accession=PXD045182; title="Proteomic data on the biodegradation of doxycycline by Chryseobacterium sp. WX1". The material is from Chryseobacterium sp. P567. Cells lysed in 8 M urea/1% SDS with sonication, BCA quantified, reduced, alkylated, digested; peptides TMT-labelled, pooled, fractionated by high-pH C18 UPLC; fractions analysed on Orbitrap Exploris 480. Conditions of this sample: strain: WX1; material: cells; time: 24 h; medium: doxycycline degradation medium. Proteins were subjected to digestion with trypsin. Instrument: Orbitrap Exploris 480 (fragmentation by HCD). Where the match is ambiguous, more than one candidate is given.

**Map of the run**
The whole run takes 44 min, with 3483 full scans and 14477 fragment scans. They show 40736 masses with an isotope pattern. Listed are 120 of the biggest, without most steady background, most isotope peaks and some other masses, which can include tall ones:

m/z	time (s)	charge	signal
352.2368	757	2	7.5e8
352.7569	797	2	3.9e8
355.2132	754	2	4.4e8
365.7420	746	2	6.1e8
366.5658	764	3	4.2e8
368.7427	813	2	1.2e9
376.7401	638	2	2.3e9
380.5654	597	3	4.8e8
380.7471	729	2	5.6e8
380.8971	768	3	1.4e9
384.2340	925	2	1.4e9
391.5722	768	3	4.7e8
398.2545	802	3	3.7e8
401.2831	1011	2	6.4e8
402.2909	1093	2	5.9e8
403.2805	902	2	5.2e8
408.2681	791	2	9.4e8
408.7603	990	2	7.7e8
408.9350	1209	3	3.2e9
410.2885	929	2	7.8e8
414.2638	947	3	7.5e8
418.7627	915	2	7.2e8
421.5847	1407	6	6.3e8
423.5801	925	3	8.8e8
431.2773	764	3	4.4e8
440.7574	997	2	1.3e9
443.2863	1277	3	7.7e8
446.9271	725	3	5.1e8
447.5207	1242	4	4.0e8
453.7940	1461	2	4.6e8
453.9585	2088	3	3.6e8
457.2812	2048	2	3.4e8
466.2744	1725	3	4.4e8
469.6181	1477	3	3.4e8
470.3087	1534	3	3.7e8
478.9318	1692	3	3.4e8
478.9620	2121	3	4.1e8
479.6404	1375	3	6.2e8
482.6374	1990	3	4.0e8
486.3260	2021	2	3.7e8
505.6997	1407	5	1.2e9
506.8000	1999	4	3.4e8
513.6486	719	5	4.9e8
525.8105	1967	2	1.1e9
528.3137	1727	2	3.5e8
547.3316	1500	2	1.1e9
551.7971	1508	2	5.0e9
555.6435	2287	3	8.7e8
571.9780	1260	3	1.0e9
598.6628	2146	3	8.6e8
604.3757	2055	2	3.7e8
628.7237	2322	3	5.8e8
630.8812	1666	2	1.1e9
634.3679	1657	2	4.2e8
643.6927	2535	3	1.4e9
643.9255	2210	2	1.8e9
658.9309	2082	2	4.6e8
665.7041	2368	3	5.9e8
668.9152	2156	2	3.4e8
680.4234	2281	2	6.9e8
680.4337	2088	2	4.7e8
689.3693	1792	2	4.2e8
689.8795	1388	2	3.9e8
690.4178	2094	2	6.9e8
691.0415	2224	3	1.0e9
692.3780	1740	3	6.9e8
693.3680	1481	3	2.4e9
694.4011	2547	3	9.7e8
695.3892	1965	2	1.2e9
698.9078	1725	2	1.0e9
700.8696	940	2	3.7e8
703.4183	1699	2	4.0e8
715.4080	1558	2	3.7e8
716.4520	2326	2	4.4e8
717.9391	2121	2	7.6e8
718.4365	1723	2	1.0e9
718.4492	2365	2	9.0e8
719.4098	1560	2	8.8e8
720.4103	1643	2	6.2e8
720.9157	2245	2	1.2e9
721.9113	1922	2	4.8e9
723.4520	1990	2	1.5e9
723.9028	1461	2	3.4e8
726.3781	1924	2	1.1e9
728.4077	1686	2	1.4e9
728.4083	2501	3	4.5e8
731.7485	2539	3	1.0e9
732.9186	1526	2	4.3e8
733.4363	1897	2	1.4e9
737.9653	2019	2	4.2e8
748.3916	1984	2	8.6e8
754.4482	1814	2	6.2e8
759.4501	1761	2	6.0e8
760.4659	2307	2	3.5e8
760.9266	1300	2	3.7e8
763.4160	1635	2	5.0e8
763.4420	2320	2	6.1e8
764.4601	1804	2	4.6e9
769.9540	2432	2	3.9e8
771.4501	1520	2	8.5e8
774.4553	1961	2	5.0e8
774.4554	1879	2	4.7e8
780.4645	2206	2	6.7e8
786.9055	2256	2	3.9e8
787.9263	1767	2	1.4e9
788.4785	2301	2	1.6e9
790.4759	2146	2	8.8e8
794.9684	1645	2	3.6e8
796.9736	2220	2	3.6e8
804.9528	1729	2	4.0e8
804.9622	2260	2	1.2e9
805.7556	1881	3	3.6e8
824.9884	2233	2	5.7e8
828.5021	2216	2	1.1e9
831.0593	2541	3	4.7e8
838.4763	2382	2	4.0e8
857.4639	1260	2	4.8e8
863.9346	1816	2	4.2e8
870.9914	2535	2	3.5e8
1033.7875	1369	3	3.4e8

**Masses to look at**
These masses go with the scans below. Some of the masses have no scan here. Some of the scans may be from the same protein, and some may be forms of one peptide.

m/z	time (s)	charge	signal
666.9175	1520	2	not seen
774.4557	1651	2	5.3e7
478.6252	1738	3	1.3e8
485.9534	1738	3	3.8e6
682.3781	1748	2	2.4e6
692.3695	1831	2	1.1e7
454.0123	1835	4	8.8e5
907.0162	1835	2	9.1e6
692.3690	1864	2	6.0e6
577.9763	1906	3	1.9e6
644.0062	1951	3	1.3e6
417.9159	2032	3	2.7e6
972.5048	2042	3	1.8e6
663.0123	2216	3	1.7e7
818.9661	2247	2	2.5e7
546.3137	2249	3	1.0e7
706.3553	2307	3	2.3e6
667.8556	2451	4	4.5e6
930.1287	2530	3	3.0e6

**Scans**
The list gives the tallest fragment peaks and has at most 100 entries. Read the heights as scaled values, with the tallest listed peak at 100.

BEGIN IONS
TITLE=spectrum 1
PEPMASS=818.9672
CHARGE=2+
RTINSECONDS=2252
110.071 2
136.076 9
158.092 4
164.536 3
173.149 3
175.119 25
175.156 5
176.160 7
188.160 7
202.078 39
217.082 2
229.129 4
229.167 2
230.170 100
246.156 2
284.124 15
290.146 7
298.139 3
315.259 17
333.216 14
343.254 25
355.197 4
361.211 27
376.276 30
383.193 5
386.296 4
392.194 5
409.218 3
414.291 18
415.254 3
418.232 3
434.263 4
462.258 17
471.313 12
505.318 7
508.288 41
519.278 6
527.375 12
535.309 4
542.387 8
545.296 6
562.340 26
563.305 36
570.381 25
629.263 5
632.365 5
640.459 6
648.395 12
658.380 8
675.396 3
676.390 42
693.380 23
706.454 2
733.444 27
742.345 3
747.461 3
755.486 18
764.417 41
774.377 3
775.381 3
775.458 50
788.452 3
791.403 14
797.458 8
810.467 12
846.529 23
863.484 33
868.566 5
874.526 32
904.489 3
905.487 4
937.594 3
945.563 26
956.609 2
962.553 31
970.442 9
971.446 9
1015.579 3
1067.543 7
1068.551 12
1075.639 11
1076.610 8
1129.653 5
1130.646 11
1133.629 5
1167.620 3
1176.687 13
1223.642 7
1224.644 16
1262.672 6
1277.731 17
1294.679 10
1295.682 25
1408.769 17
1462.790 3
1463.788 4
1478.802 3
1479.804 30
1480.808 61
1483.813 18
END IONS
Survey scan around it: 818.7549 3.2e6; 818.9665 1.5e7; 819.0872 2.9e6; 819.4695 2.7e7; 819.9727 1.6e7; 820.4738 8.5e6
Proposed peptide: (+229.16)-LAGVYIPADVYAR, 0.99
Source protein: Methionine--tRNA ligase (metG, A0A411DLZ0, Chryseobacterium indologenes)
Fragment ions:
175.12,y1
246.16,y2
409.22,y3
508.29,y4
791.40,y7
904.49,y8
1067.54,y9
1223.64,y11
1294.68,y12
343.25,b1
414.29,b2
471.31,b3
570.38,b4
733.44,b5
846.53,b6
1129.65,b9
158.09,y1-NH3
229.13,y2-NH3
392.19,y3-NH3
774.38,y7-NH3
315.26,a1
386.30,a2
542.39,a4
284.12,internal PAD
383.19,internal PADV
136.08,imm Y
230.17,intact tag

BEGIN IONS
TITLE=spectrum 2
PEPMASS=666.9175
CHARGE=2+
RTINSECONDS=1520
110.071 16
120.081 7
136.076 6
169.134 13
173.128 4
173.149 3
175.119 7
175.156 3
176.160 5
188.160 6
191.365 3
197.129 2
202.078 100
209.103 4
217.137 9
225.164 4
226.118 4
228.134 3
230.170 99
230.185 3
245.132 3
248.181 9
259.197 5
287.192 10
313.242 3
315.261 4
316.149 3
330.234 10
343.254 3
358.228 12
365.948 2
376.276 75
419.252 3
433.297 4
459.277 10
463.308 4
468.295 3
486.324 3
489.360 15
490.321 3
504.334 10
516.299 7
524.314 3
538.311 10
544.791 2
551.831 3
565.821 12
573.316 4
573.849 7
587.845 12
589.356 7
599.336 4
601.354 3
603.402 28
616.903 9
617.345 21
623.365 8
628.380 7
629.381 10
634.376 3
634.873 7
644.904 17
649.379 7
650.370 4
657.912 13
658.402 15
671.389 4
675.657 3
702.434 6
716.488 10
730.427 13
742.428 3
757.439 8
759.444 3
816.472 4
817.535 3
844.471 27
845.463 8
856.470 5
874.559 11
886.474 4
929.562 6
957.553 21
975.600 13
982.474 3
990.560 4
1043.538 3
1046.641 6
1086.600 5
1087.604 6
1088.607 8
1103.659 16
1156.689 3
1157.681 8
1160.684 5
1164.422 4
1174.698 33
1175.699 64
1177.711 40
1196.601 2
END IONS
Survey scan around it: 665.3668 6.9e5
Proposed peptide: (+229.16)-GATGTINIK(+229.16), 0.99
Source protein: a variant or close relative of TonB-dependent receptor (EU348_22185, A0A411DTJ3, Chryseobacterium indologenes)
Fragment ions:
376.28,y1
489.36,y2
603.40,y3
716.49,y4
817.54,y5
874.56,y6
975.60,y7
1046.64,y8
287.19,b1
358.23,b2
459.28,b3
516.30,b4
617.35,b5
730.43,b6
844.47,b7
957.55,b8
599.34,b5-H2O
259.20,a1
330.23,a2
702.43,a6
929.56,a8
657.91,p-H2O^2
658.40,p-NH3^2
230.17,intact tag

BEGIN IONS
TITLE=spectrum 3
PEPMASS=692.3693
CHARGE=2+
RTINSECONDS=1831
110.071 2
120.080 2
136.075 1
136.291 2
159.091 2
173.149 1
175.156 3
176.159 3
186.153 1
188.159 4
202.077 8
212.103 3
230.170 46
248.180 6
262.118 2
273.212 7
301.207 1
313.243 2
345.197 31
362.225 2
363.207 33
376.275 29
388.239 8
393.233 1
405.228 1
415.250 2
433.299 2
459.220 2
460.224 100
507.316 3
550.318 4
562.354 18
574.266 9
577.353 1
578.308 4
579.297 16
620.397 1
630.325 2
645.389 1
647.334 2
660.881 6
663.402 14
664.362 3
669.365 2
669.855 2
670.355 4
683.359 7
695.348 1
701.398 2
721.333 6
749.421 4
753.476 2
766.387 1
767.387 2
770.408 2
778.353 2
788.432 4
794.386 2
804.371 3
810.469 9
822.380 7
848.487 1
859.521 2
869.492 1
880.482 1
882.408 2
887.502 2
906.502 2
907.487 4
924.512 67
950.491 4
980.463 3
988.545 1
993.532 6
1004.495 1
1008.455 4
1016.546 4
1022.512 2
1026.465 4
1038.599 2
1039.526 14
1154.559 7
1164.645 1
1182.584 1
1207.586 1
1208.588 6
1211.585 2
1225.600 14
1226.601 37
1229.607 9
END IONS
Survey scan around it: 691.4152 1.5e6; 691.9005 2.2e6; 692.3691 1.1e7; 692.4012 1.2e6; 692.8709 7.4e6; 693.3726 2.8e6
Proposed peptide: (+229.16)-DN(+0.98)NFTWK(+229.16), 0.99
Source protein: Methionine--tRNA ligase (metG, A0A411DLZ0, Chryseobacterium indologenes)
Fragment ions:
376.28,y1
562.35,y2
663.40,y3
810.47,y4
924.51,y5
345.20,b1
460.22,b2
574.27,b3
721.33,b4
822.38,b5
1008.46,b6
645.39,y3-H2O
906.50,y5-H2O
907.49,y5-NH3
1022.51,y6-NH3
804.37,b5-H2O
794.39,a5
980.46,a6
683.36,p-H2O^2
262.12,internal NF
120.08,imm F
159.09,imm W
230.17,intact tag

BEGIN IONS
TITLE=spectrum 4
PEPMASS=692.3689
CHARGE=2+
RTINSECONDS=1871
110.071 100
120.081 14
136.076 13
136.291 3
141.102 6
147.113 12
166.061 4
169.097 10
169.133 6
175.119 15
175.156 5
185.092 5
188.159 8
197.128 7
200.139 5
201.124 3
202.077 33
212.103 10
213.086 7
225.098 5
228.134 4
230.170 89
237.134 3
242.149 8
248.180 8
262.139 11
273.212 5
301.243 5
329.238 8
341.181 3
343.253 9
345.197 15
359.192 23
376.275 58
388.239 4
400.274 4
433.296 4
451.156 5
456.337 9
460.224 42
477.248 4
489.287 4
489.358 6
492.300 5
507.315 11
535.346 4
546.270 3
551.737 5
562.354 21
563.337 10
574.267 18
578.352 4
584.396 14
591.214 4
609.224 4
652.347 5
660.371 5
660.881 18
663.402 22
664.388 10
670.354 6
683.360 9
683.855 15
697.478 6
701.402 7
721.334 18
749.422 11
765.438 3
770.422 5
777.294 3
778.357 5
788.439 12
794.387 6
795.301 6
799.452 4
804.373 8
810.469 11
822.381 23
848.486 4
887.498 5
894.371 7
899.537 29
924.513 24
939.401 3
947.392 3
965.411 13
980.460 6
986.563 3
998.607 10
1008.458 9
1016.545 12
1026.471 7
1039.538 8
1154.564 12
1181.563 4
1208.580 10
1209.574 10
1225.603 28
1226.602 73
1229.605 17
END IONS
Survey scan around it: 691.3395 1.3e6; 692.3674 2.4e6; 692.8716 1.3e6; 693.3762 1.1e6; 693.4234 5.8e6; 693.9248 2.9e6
Same precursor as scan 3. Shared peaks include that scan's b4, b5, b6, y1, y2, y3, y4 and y5.
Proposed peptide: (+229.16)-DN(+0.98)NFTWK(+229.16), 0.99
Source protein: Methionine--tRNA ligase (metG, A0A411DLZ0, Chryseobacterium indologenes)
Fragment ions:
376.28,y1
562.35,y2
663.40,y3
810.47,y4
924.51,y5
1039.54,y6
345.20,b1
460.22,b2
574.27,b3
721.33,b4
822.38,b5
1008.46,b6
804.37,b5-H2O
546.27,a3
794.39,a5
980.46,a6
683.36,p-H2O^2
683.86,p-NH3^2
120.08,imm F
230.17,intact tag

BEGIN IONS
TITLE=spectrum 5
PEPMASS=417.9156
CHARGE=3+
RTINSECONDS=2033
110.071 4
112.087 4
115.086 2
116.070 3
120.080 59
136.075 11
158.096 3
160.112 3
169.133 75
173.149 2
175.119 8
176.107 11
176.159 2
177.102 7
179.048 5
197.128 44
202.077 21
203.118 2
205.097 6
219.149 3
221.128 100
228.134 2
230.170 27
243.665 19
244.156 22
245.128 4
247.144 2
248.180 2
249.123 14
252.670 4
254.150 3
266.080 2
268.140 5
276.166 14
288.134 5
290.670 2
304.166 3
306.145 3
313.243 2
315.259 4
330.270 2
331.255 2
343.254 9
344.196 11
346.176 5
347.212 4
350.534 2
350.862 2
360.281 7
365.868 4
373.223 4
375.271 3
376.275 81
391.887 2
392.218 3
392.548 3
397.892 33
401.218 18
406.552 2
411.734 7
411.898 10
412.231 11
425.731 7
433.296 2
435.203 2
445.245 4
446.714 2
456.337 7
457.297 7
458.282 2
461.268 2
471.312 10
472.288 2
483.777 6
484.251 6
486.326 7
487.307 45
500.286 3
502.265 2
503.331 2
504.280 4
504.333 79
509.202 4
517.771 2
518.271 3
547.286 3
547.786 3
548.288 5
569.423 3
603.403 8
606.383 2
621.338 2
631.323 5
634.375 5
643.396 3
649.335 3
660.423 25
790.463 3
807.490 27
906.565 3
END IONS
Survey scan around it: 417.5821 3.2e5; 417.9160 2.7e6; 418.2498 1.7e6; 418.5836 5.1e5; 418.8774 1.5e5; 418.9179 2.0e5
Proposed peptide: TFPVFGVQK(+229.16), 0.99
Source protein: CocE/NonD family hydrolase (EU348_04825, A0A411DJI7, Chryseobacterium indologenes)
Fragment ions:
376.28,y1
504.33,y2
252.67,y2^2
603.40,y3
660.42,y4
807.49,y5
906.57,y6
249.12,b2
346.18,b3
445.25,b4
649.34,b6
486.33,y2-H2O
487.31,y2-NH3
244.16,y2-NH3^2
643.40,y4-NH3
790.46,y5-NH3
631.32,b6-H2O
221.13,a2
621.34,a6
169.13,internal PV-CO
177.10,internal FG-CO
197.13,internal PV
205.10,internal FG
219.15,internal VF-CO
228.13,internal VQ
245.13,internal FP
247.14,internal VF
304.17,internal VFG
344.20,internal FPV
401.22,internal PVFG
500.29,internal PVFGV
120.08,imm F
230.17,intact tag

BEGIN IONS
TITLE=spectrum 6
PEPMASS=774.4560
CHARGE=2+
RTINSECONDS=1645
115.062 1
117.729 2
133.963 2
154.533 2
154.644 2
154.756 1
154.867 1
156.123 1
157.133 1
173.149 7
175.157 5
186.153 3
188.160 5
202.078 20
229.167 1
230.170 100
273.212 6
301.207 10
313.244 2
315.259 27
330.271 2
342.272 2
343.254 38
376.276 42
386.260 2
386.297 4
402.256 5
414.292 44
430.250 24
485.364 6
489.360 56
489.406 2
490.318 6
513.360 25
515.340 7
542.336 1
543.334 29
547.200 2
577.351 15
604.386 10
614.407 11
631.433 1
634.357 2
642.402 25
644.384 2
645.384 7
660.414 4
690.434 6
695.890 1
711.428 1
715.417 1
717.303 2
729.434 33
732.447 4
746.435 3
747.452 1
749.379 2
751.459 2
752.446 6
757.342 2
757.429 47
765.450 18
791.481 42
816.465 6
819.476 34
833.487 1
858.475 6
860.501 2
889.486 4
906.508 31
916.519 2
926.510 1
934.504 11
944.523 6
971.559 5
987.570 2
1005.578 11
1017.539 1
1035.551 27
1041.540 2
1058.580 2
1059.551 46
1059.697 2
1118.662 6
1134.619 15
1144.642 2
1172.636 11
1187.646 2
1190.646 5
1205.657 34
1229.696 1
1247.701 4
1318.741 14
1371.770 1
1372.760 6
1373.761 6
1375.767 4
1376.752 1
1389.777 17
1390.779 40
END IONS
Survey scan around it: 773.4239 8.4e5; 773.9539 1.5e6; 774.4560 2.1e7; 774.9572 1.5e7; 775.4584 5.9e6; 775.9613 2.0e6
Proposed peptide: (+229.16)-IAVTDSQDIK(+229.16), 0.99
Source protein: MgtC/SapB family protein (EU348_11785, A0A411DNF6, Chryseobacterium indologenes)
Fragment ions:
376.28,y1
489.36,y2
604.39,y3
732.45,y4
819.48,y5
934.50,y6
1035.55,y7
1134.62,y8
1205.66,y9
343.25,b1
414.29,b2
513.36,b3
614.41,b4
729.43,b5
816.47,b6
944.52,b7
1059.55,b8
1172.64,b9
715.42,y4-NH3
1017.54,y7-H2O
1187.65,y9-H2O
711.43,b5-H2O
926.51,b7-H2O
1041.54,b8-H2O
315.26,a1
386.30,a2
485.36,a3
1144.64,a9
765.45,p-H2O^2
230.17,intact tag

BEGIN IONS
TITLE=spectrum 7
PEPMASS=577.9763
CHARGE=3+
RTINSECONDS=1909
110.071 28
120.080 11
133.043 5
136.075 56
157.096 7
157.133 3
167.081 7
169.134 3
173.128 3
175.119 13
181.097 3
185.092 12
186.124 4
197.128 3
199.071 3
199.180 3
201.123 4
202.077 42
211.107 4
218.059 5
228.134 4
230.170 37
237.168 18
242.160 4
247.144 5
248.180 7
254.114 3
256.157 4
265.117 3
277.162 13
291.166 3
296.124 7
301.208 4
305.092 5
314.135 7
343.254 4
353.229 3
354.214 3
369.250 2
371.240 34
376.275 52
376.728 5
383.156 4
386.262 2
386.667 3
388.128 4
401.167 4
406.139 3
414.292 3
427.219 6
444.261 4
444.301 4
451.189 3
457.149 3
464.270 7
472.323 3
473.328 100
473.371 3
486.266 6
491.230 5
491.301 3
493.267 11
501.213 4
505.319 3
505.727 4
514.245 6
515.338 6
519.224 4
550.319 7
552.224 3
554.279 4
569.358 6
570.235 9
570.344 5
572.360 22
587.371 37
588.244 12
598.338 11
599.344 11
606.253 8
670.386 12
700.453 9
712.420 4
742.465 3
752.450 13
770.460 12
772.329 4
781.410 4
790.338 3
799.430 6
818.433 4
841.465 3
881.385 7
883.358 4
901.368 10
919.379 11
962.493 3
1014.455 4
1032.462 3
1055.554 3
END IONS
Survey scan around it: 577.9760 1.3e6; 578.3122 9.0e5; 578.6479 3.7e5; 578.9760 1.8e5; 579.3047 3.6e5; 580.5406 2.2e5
Proposed peptide: C(+57.02)GSTLSPSELINPK(+229.16), 0.99
Source protein: Methionine--tRNA ligase (metG, A0A411DLZ0, Chryseobacterium indologenes)
Fragment ions:
376.28,y1
473.33,y2
237.17,y2^2
587.37,y3
700.45,y4
218.06,b2
305.09,b3
406.14,b4
519.22,b5
606.25,b6
790.34,b8
919.38,b9
1032.46,b10
569.36,y3-H2O
570.34,y3-NH3
388.13,b4-H2O
501.21,b5-H2O
588.24,b6-H2O
772.33,b8-H2O
901.37,b9-H2O
1014.46,b10-H2O
133.04,a1
491.23,a5
296.12,internal PSE-H2O
314.14,internal PSE
401.17,internal SPSE
427.22,internal PSEL
230.17,intact tag

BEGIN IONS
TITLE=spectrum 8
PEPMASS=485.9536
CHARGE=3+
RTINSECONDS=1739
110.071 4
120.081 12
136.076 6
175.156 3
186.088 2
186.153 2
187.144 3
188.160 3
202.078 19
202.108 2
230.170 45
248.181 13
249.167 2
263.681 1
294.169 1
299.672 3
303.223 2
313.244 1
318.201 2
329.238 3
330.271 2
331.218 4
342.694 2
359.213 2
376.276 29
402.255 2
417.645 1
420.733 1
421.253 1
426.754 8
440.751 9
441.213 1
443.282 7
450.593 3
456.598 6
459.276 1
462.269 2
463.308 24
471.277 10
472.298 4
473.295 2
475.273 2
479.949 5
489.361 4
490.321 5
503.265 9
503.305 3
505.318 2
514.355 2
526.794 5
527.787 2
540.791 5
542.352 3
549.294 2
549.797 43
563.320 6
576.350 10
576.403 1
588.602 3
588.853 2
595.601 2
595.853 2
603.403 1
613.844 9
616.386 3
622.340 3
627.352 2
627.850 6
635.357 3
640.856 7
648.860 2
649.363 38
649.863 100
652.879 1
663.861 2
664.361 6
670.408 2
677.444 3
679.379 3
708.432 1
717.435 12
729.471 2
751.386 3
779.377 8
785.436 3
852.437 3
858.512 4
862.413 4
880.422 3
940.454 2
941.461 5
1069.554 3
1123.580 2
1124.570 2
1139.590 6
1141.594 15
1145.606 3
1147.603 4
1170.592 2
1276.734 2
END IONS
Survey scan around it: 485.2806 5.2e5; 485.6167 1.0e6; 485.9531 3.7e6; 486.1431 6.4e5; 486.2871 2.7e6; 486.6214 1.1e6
Proposed peptide: (+229.16)-TATILEAEK(+229.16) + a sodium ion in place of a proton (+21.982 Da) (site open), 0.40
Source protein: Methionine--tRNA ligase (metG, A0A411DLZ0, Chryseobacterium indologenes), if the peptide is right
Fragment ions:
376.28,y1
299.67,y3^2
420.73,y5^2
563.32,y8^2
331.22,b1
402.26,b2
503.31,b3
616.39,b4
729.47,b5
858.51,b6
303.22,a1
479.95,p-H2O^3
230.17,intact tag

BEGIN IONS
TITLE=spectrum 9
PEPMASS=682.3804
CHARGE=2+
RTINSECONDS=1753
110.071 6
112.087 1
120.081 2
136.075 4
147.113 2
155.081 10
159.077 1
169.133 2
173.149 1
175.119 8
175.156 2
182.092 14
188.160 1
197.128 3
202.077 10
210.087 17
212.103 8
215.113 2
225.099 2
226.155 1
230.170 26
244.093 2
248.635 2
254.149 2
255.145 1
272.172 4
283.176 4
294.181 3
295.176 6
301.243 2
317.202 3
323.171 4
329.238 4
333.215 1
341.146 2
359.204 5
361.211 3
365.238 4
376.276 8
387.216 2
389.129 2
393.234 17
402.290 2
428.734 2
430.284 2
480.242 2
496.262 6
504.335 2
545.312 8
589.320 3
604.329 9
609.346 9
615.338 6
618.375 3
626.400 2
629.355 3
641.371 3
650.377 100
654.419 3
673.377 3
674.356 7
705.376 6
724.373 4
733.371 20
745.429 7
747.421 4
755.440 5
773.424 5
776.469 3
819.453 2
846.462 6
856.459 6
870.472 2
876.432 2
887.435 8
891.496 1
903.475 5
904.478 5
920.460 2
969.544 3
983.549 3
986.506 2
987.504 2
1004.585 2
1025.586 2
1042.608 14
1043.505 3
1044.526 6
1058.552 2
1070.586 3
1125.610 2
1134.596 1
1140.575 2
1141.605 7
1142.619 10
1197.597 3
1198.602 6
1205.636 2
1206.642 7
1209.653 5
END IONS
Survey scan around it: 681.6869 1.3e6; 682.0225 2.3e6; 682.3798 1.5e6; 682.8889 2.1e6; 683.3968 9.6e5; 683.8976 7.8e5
Proposed peptide: (+229.16)-SIDEVM(+15.99)LVGR, 0.90
Source protein: TonB-dependent receptor (EU348_22185, A0A411DTJ3, Chryseobacterium indologenes)
Fragment ions:
175.12,y1
317.20,b1
430.28,b2
545.31,b3
674.36,b4
773.42,b5
920.46,b6
215.11,y2-NH3
626.40,y6-CH4SO
755.44,y7-CH4SO
870.47,y8-CH4SO
983.55,y9-CH4SO
856.46,b6-CH4SO
969.54,b7-CH4SO
402.29,a2
745.43,a5
650.38,p-CH4SO^2
673.38,p-H2O^2
112.09,imm R-NH3
230.17,intact tag

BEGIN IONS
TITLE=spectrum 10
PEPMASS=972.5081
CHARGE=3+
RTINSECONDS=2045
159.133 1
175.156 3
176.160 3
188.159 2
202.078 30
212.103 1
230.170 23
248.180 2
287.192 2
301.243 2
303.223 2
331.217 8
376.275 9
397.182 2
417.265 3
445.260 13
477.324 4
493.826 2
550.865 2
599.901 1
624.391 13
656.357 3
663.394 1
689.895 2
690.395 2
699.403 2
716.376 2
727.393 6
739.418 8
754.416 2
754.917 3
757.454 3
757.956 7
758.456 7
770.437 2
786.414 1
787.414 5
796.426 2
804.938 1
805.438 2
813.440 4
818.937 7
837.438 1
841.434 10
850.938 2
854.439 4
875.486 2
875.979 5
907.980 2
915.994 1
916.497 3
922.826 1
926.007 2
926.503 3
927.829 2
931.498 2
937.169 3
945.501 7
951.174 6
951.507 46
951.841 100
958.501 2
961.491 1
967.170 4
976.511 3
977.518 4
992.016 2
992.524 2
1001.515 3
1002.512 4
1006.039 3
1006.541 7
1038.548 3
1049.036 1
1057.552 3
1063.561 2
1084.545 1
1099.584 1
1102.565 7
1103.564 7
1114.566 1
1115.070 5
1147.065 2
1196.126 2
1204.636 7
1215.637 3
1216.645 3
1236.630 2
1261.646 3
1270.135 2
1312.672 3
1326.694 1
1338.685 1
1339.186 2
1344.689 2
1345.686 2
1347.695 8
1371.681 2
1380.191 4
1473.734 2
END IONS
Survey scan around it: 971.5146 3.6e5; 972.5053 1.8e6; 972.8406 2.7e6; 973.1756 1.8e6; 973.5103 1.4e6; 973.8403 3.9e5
Proposed peptide: (+229.16)-TNPNANPM(+15.99)K(+229.16)EEITFDDFTK(+229.16), 0.99
Source protein: Methionine--tRNA ligase (metG, A0A411DLZ0, Chryseobacterium indologenes)
Fragment ions:
376.28,y1
477.32,y2
624.39,y3
739.42,y4
854.44,y5
1001.52,y6
1102.57,y7
1215.64,y8
1344.69,y9
1473.73,y10
915.99,y11^2
331.22,b1
445.26,b2
656.36,b4
727.39,b5
841.43,b6
786.41,b10^2
850.94,b11^2
1084.55,y7-H2O
303.22,a1
417.27,a2
699.40,a5
813.44,a6
951.17,p-CH4SO^3
397.18,internal NPNA
230.17,intact tag
916.50,y11^2 13C
1002.51,y6 13C
1103.56,y7 13C
1216.65,y8 13C
1345.69,y9 13C

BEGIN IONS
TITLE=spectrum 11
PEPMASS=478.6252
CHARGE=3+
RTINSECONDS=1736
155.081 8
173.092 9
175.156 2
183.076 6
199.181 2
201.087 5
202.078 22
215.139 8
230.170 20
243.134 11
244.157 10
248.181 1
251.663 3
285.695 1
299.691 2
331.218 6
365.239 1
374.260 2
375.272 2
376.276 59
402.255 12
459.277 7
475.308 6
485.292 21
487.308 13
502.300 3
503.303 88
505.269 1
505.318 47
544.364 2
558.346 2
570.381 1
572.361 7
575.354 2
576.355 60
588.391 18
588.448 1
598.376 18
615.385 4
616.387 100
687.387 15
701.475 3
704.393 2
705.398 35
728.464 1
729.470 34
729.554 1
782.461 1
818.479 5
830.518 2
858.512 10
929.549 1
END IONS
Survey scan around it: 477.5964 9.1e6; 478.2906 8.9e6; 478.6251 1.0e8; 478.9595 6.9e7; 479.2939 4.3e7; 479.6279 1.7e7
Proposed peptide: (+229.16)-TATILEAEK(+229.16), 0.99
Source protein: Methionine--tRNA ligase (metG, A0A411DLZ0, Chryseobacterium indologenes)
Fragment ions:
376.28,y1
505.32,y2
576.36,y3
705.40,y4
818.48,y5
331.22,b1
402.26,b2
503.30,b3
616.39,b4
729.47,b5
858.51,b6
929.55,b7
487.31,y2-H2O
244.16,y2-H2O^2
558.35,y3-H2O
687.39,y4-H2O
485.29,b3-H2O
598.38,b4-H2O
374.26,a2
475.31,a3
588.39,a4
701.48,a5
830.52,a6
155.08,internal AT-H2O
173.09,internal AT
183.08,internal EA-H2O
201.09,internal EA
215.14,internal TI
243.13,internal LE
230.17,intact tag

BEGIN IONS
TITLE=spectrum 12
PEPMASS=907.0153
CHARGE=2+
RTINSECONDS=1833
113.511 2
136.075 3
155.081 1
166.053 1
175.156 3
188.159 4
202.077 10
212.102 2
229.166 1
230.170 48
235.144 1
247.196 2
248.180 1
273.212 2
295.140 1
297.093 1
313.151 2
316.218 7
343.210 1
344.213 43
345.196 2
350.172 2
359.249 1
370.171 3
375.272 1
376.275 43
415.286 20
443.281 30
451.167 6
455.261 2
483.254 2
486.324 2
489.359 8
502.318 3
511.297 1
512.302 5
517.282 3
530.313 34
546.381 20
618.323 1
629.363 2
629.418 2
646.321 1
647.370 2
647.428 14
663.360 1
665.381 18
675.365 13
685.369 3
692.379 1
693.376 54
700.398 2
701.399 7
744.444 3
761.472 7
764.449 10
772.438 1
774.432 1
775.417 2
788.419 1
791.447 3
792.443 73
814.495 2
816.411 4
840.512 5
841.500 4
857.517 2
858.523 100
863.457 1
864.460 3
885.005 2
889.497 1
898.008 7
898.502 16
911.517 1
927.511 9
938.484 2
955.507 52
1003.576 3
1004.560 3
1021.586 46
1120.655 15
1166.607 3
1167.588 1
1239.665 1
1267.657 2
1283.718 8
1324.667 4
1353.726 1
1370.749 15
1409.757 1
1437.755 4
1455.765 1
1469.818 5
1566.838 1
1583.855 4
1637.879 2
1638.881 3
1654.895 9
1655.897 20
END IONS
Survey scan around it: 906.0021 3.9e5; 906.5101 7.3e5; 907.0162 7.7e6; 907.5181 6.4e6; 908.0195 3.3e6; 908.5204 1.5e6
Proposed peptide: (+229.16)-NVSYVYPNTGIK(+229.16), 0.99
Source protein: ABC transporter ATP-binding protein (EG352_12650, A0AAD1DW51, Chryseobacterium indologenes)
Fragment ions:
376.28,y1
489.36,y2
546.38,y3
647.43,y4
761.47,y5
858.52,y6
1021.59,y7
511.30,y7^2
1120.66,y8
1283.72,y9
1370.75,y10
1469.82,y11
344.21,b1
443.28,b2
530.31,b3
693.38,b4
792.44,b5
955.51,b6
1166.61,b8
1267.66,b9
1324.67,b10
1437.76,b11
359.25,y1-NH3
629.42,y4-H2O
744.44,y5-NH3
840.51,y6-H2O
841.50,y6-NH3
1003.58,y7-H2O
1004.56,y7-NH3
1353.73,y10-NH3
512.30,b3-H2O
675.37,b4-H2O
774.43,b5-H2O
775.42,b5-NH3
938.48,b6-NH3
316.22,a1
415.29,a2
502.32,a3
665.38,a4
764.45,a5
927.51,a6
1409.76,a11
898.01,p-H2O^2
898.50,p-NH3^2
212.10,internal PN
295.14,internal PNT-H2O
313.15,internal PNT
350.17,internal VSY
370.17,internal PNTG
483.25,internal PNTGI
136.08,imm Y
230.17,intact tag

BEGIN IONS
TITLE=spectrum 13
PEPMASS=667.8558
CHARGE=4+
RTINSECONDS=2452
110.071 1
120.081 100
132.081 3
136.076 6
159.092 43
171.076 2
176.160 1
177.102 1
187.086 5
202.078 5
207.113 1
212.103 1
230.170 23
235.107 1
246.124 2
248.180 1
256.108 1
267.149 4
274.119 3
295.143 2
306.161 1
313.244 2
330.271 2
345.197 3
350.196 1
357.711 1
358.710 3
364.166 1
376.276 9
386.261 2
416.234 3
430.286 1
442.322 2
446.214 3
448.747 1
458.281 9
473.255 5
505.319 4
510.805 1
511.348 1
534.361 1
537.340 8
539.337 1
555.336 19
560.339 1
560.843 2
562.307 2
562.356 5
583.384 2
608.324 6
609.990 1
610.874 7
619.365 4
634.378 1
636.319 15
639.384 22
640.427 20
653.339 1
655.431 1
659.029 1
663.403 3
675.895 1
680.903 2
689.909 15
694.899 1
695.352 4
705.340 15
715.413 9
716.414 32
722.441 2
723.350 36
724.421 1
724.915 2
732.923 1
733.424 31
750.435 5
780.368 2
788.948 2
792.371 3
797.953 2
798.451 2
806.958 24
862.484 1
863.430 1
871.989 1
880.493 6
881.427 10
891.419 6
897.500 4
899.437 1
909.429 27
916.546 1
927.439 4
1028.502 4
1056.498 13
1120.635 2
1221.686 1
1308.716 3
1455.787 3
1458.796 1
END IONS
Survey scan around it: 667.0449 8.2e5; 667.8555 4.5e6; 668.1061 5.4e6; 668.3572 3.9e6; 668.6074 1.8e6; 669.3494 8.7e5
Proposed peptide: (+229.16)-GEGYSWFFSTGFK(+229.16)PNEK(+229.16), 0.99
Source protein: a variant or close relative of TonB-dependent receptor (EU348_22185, A0A411DTJ3, Chryseobacterium indologenes)
Fragment ions:
376.28,y1
505.32,y2
619.37,y3
716.41,y4
358.71,y4^2
537.34,y5^2
610.87,y6^2
639.38,y7^2
689.91,y8^2
733.42,y9^2
806.96,y10^2
880.49,y11^2
416.23,b2
473.26,b3
636.32,b4
723.35,b5
909.43,b6
1056.50,b7
350.20,y4-NH3^2
680.90,y8-H2O^2
724.42,y9-H2O^2
724.92,y9-NH3^2
797.95,y10-H2O^2
798.45,y10-NH3^2
705.34,b5-H2O
891.42,b6-H2O
608.32,a4
695.35,a5
1028.50,a7
207.11,internal FS-CO
212.10,internal PN
235.11,internal FS
246.12,internal SW-CO
256.11,internal SW-H2O
267.15,internal FF-CO
274.12,internal SW
295.14,internal FF
562.36,internal GFK(+229.16)
663.40,internal TGFK(+229.16)
120.08,imm F
136.08,imm Y
159.09,imm W
230.17,intact tag

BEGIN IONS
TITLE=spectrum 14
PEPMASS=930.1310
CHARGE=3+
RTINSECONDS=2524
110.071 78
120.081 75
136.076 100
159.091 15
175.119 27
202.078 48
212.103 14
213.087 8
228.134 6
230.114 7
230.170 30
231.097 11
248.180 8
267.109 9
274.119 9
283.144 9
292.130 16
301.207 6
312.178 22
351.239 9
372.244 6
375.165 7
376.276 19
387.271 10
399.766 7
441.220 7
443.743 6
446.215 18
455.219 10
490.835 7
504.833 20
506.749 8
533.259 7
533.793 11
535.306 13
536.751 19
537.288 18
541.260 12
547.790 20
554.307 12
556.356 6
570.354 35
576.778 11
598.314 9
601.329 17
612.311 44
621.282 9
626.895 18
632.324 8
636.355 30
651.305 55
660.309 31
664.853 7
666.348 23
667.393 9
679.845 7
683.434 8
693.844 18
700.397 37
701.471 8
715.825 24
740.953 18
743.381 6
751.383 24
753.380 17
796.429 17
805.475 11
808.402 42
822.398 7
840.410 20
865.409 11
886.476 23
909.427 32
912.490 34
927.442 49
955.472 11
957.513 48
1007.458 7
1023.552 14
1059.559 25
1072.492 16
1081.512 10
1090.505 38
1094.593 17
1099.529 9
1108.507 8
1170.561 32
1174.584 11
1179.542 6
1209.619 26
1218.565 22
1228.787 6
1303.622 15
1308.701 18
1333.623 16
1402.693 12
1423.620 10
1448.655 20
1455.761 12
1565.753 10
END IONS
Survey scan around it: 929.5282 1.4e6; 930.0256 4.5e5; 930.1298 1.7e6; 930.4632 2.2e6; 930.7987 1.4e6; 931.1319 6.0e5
Proposed peptide: (+229.16)-NWAVWAHEYVEDFPGQQDVLR, 0.99
Source protein: Methionine--tRNA ligase (metG, A0A411DLZ0, Chryseobacterium indologenes)
Fragment ions:
175.12,y1
387.27,y3
912.49,y8
1059.56,y9
1174.58,y10
1303.62,y11
1402.69,y12
1565.75,y13
601.33,b3
700.40,b4
886.48,b5
957.51,b6
547.79,b7^2
612.31,b8^2
693.84,b9^2
743.38,b10^2
865.41,b12^2
110.07,imm H
120.08,imm F
136.08,imm Y
159.09,imm W
230.17,intact tag

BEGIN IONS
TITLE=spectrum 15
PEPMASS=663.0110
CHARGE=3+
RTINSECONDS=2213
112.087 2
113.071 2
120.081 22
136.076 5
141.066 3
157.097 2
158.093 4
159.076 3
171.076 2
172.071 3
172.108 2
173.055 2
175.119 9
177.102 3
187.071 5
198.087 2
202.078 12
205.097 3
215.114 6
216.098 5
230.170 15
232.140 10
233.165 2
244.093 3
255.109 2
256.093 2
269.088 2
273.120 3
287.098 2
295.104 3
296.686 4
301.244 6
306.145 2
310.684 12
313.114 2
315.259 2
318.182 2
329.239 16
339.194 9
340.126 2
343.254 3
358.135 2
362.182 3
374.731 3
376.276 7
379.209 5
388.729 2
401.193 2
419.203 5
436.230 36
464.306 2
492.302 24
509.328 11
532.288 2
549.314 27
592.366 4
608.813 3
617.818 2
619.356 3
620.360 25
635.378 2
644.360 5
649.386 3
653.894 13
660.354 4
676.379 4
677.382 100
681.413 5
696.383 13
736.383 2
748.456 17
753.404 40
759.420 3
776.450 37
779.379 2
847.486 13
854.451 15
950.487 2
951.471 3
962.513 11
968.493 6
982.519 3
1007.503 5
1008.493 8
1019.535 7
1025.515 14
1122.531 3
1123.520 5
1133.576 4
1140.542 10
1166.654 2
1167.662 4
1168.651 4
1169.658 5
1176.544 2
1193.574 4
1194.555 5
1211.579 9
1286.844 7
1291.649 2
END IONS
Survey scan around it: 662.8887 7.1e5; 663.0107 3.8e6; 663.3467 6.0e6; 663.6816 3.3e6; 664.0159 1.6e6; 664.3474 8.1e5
Proposed peptide: (+229.16)-VYQGVADGNTGFLGFGR, 0.99
Source protein: TonB-dependent receptor (EU348_22185, A0A411DTJ3, Chryseobacterium indologenes)
Fragment ions:
175.12,y1
232.14,y2
379.21,y3
436.23,y4
549.31,y5
696.38,y6
753.40,y7
854.45,y8
968.49,y9
1025.52,y10
1140.54,y11
1211.58,y12
329.24,b1
492.30,b2
620.36,b3
677.38,b4
776.45,b5
847.49,b6
962.51,b7
1019.54,b8
1133.58,b9
1291.65,b11
158.09,y1-NH3
215.11,y2-NH3
362.18,y3-NH3
419.20,y4-NH3
532.29,y5-NH3
736.38,y7-NH3
950.49,y9-H2O
951.47,y9-NH3
1007.50,y10-H2O
1008.49,y10-NH3
1122.53,y11-H2O
1123.52,y11-NH3
1193.57,y12-H2O
1194.56,y12-NH3
660.35,b4-NH3
759.42,b5-NH3
301.24,a1
464.31,a2
592.37,a3
649.39,a4
748.46,a5
141.07,internal TG-H2O
157.10,internal GV
159.08,internal TG
172.07,internal GN
173.06,internal DG
177.10,internal GF-CO
187.07,internal AD
198.09,internal NT-H2O
205.10,internal GF
216.10,internal NT
244.09,internal ADG
255.11,internal GNT-H2O
273.12,internal GNT
287.10,internal DGN
306.15,internal TGF
318.18,internal GFL
358.14,internal ADGN
112.09,imm R-NH3
120.08,imm F
136.08,imm Y
230.17,intact tag

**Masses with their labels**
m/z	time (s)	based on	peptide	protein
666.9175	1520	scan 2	(+229.16)-GATGTINIK(+229.16)	a variant or close relative of TonB-dependent receptor (A0A411DTJ3)
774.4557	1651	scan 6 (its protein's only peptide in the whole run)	(+229.16)-IAVTDSQDIK(+229.16)	MgtC/SapB family protein (A0A411DNF6) (rests on one peptide)
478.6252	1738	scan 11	(+229.16)-TATILEAEK(+229.16)	metG
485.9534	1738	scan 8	(+229.16)-TATILEAEK(+229.16) plus a sodium ion in place of a proton (+21.982 Da), site not determined (only a guess)	metG, if the peptide is right
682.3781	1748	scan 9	(+229.16)-SIDEVM(+15.99)LVGR	TonB-dependent receptor (A0A411DTJ3)
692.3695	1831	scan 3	(+229.16)-DN(+0.98)NFTWK(+229.16)	metG
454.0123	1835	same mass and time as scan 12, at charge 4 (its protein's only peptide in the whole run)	(+229.16)-NVSYVYPNTGIK(+229.16)	ABC transporter ATP-binding protein (A0AAD1DW51) (rests on one peptide)
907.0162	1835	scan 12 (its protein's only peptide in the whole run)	(+229.16)-NVSYVYPNTGIK(+229.16)	ABC transporter ATP-binding protein (A0AAD1DW51) (rests on one peptide)
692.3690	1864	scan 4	(+229.16)-DN(+0.98)NFTWK(+229.16)	metG
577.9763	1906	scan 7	C(+57.02)GSTLSPSELINPK(+229.16)	metG
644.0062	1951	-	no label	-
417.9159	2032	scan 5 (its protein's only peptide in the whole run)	TFPVFGVQK(+229.16)	CocE/NonD family hydrolase (A0A411DJI7) (rests on one peptide)
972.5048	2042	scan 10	(+229.16)-TNPNANPM(+15.99)K(+229.16)EEITFDDFTK(+229.16)	metG
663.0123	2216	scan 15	(+229.16)-VYQGVADGNTGFLGFGR	TonB-dependent receptor (A0A411DTJ3)
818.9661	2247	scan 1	(+229.16)-LAGVYIPADVYAR	metG
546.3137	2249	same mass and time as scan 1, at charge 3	(+229.16)-LAGVYIPADVYAR	metG
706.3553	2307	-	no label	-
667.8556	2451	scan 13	(+229.16)-GEGYSWFFSTGFK(+229.16)PNEK(+229.16)	a variant or close relative of TonB-dependent receptor (A0A411DTJ3)
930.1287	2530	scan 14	(+229.16)-NWAVWAHEYVEDFPGQQDVLR	metG

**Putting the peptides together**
- Scans 1, 3, 4, 7, 10, 11 and 14: 6 peptides of Methionine--tRNA ligase (metG, A0A411DLZ0, Chryseobacterium indologenes). These scans cover residues 23-35, 160-173, 339-359, 371-377, 561-579 and 584-592 of its 678 residues. Scan 8 may belong here too.
- Scans 2, 9, 13 and 15: 4 peptides of TonB-dependent receptor (EU348_22185, A0A411DTJ3, Chryseobacterium indologenes) or of its close relatives.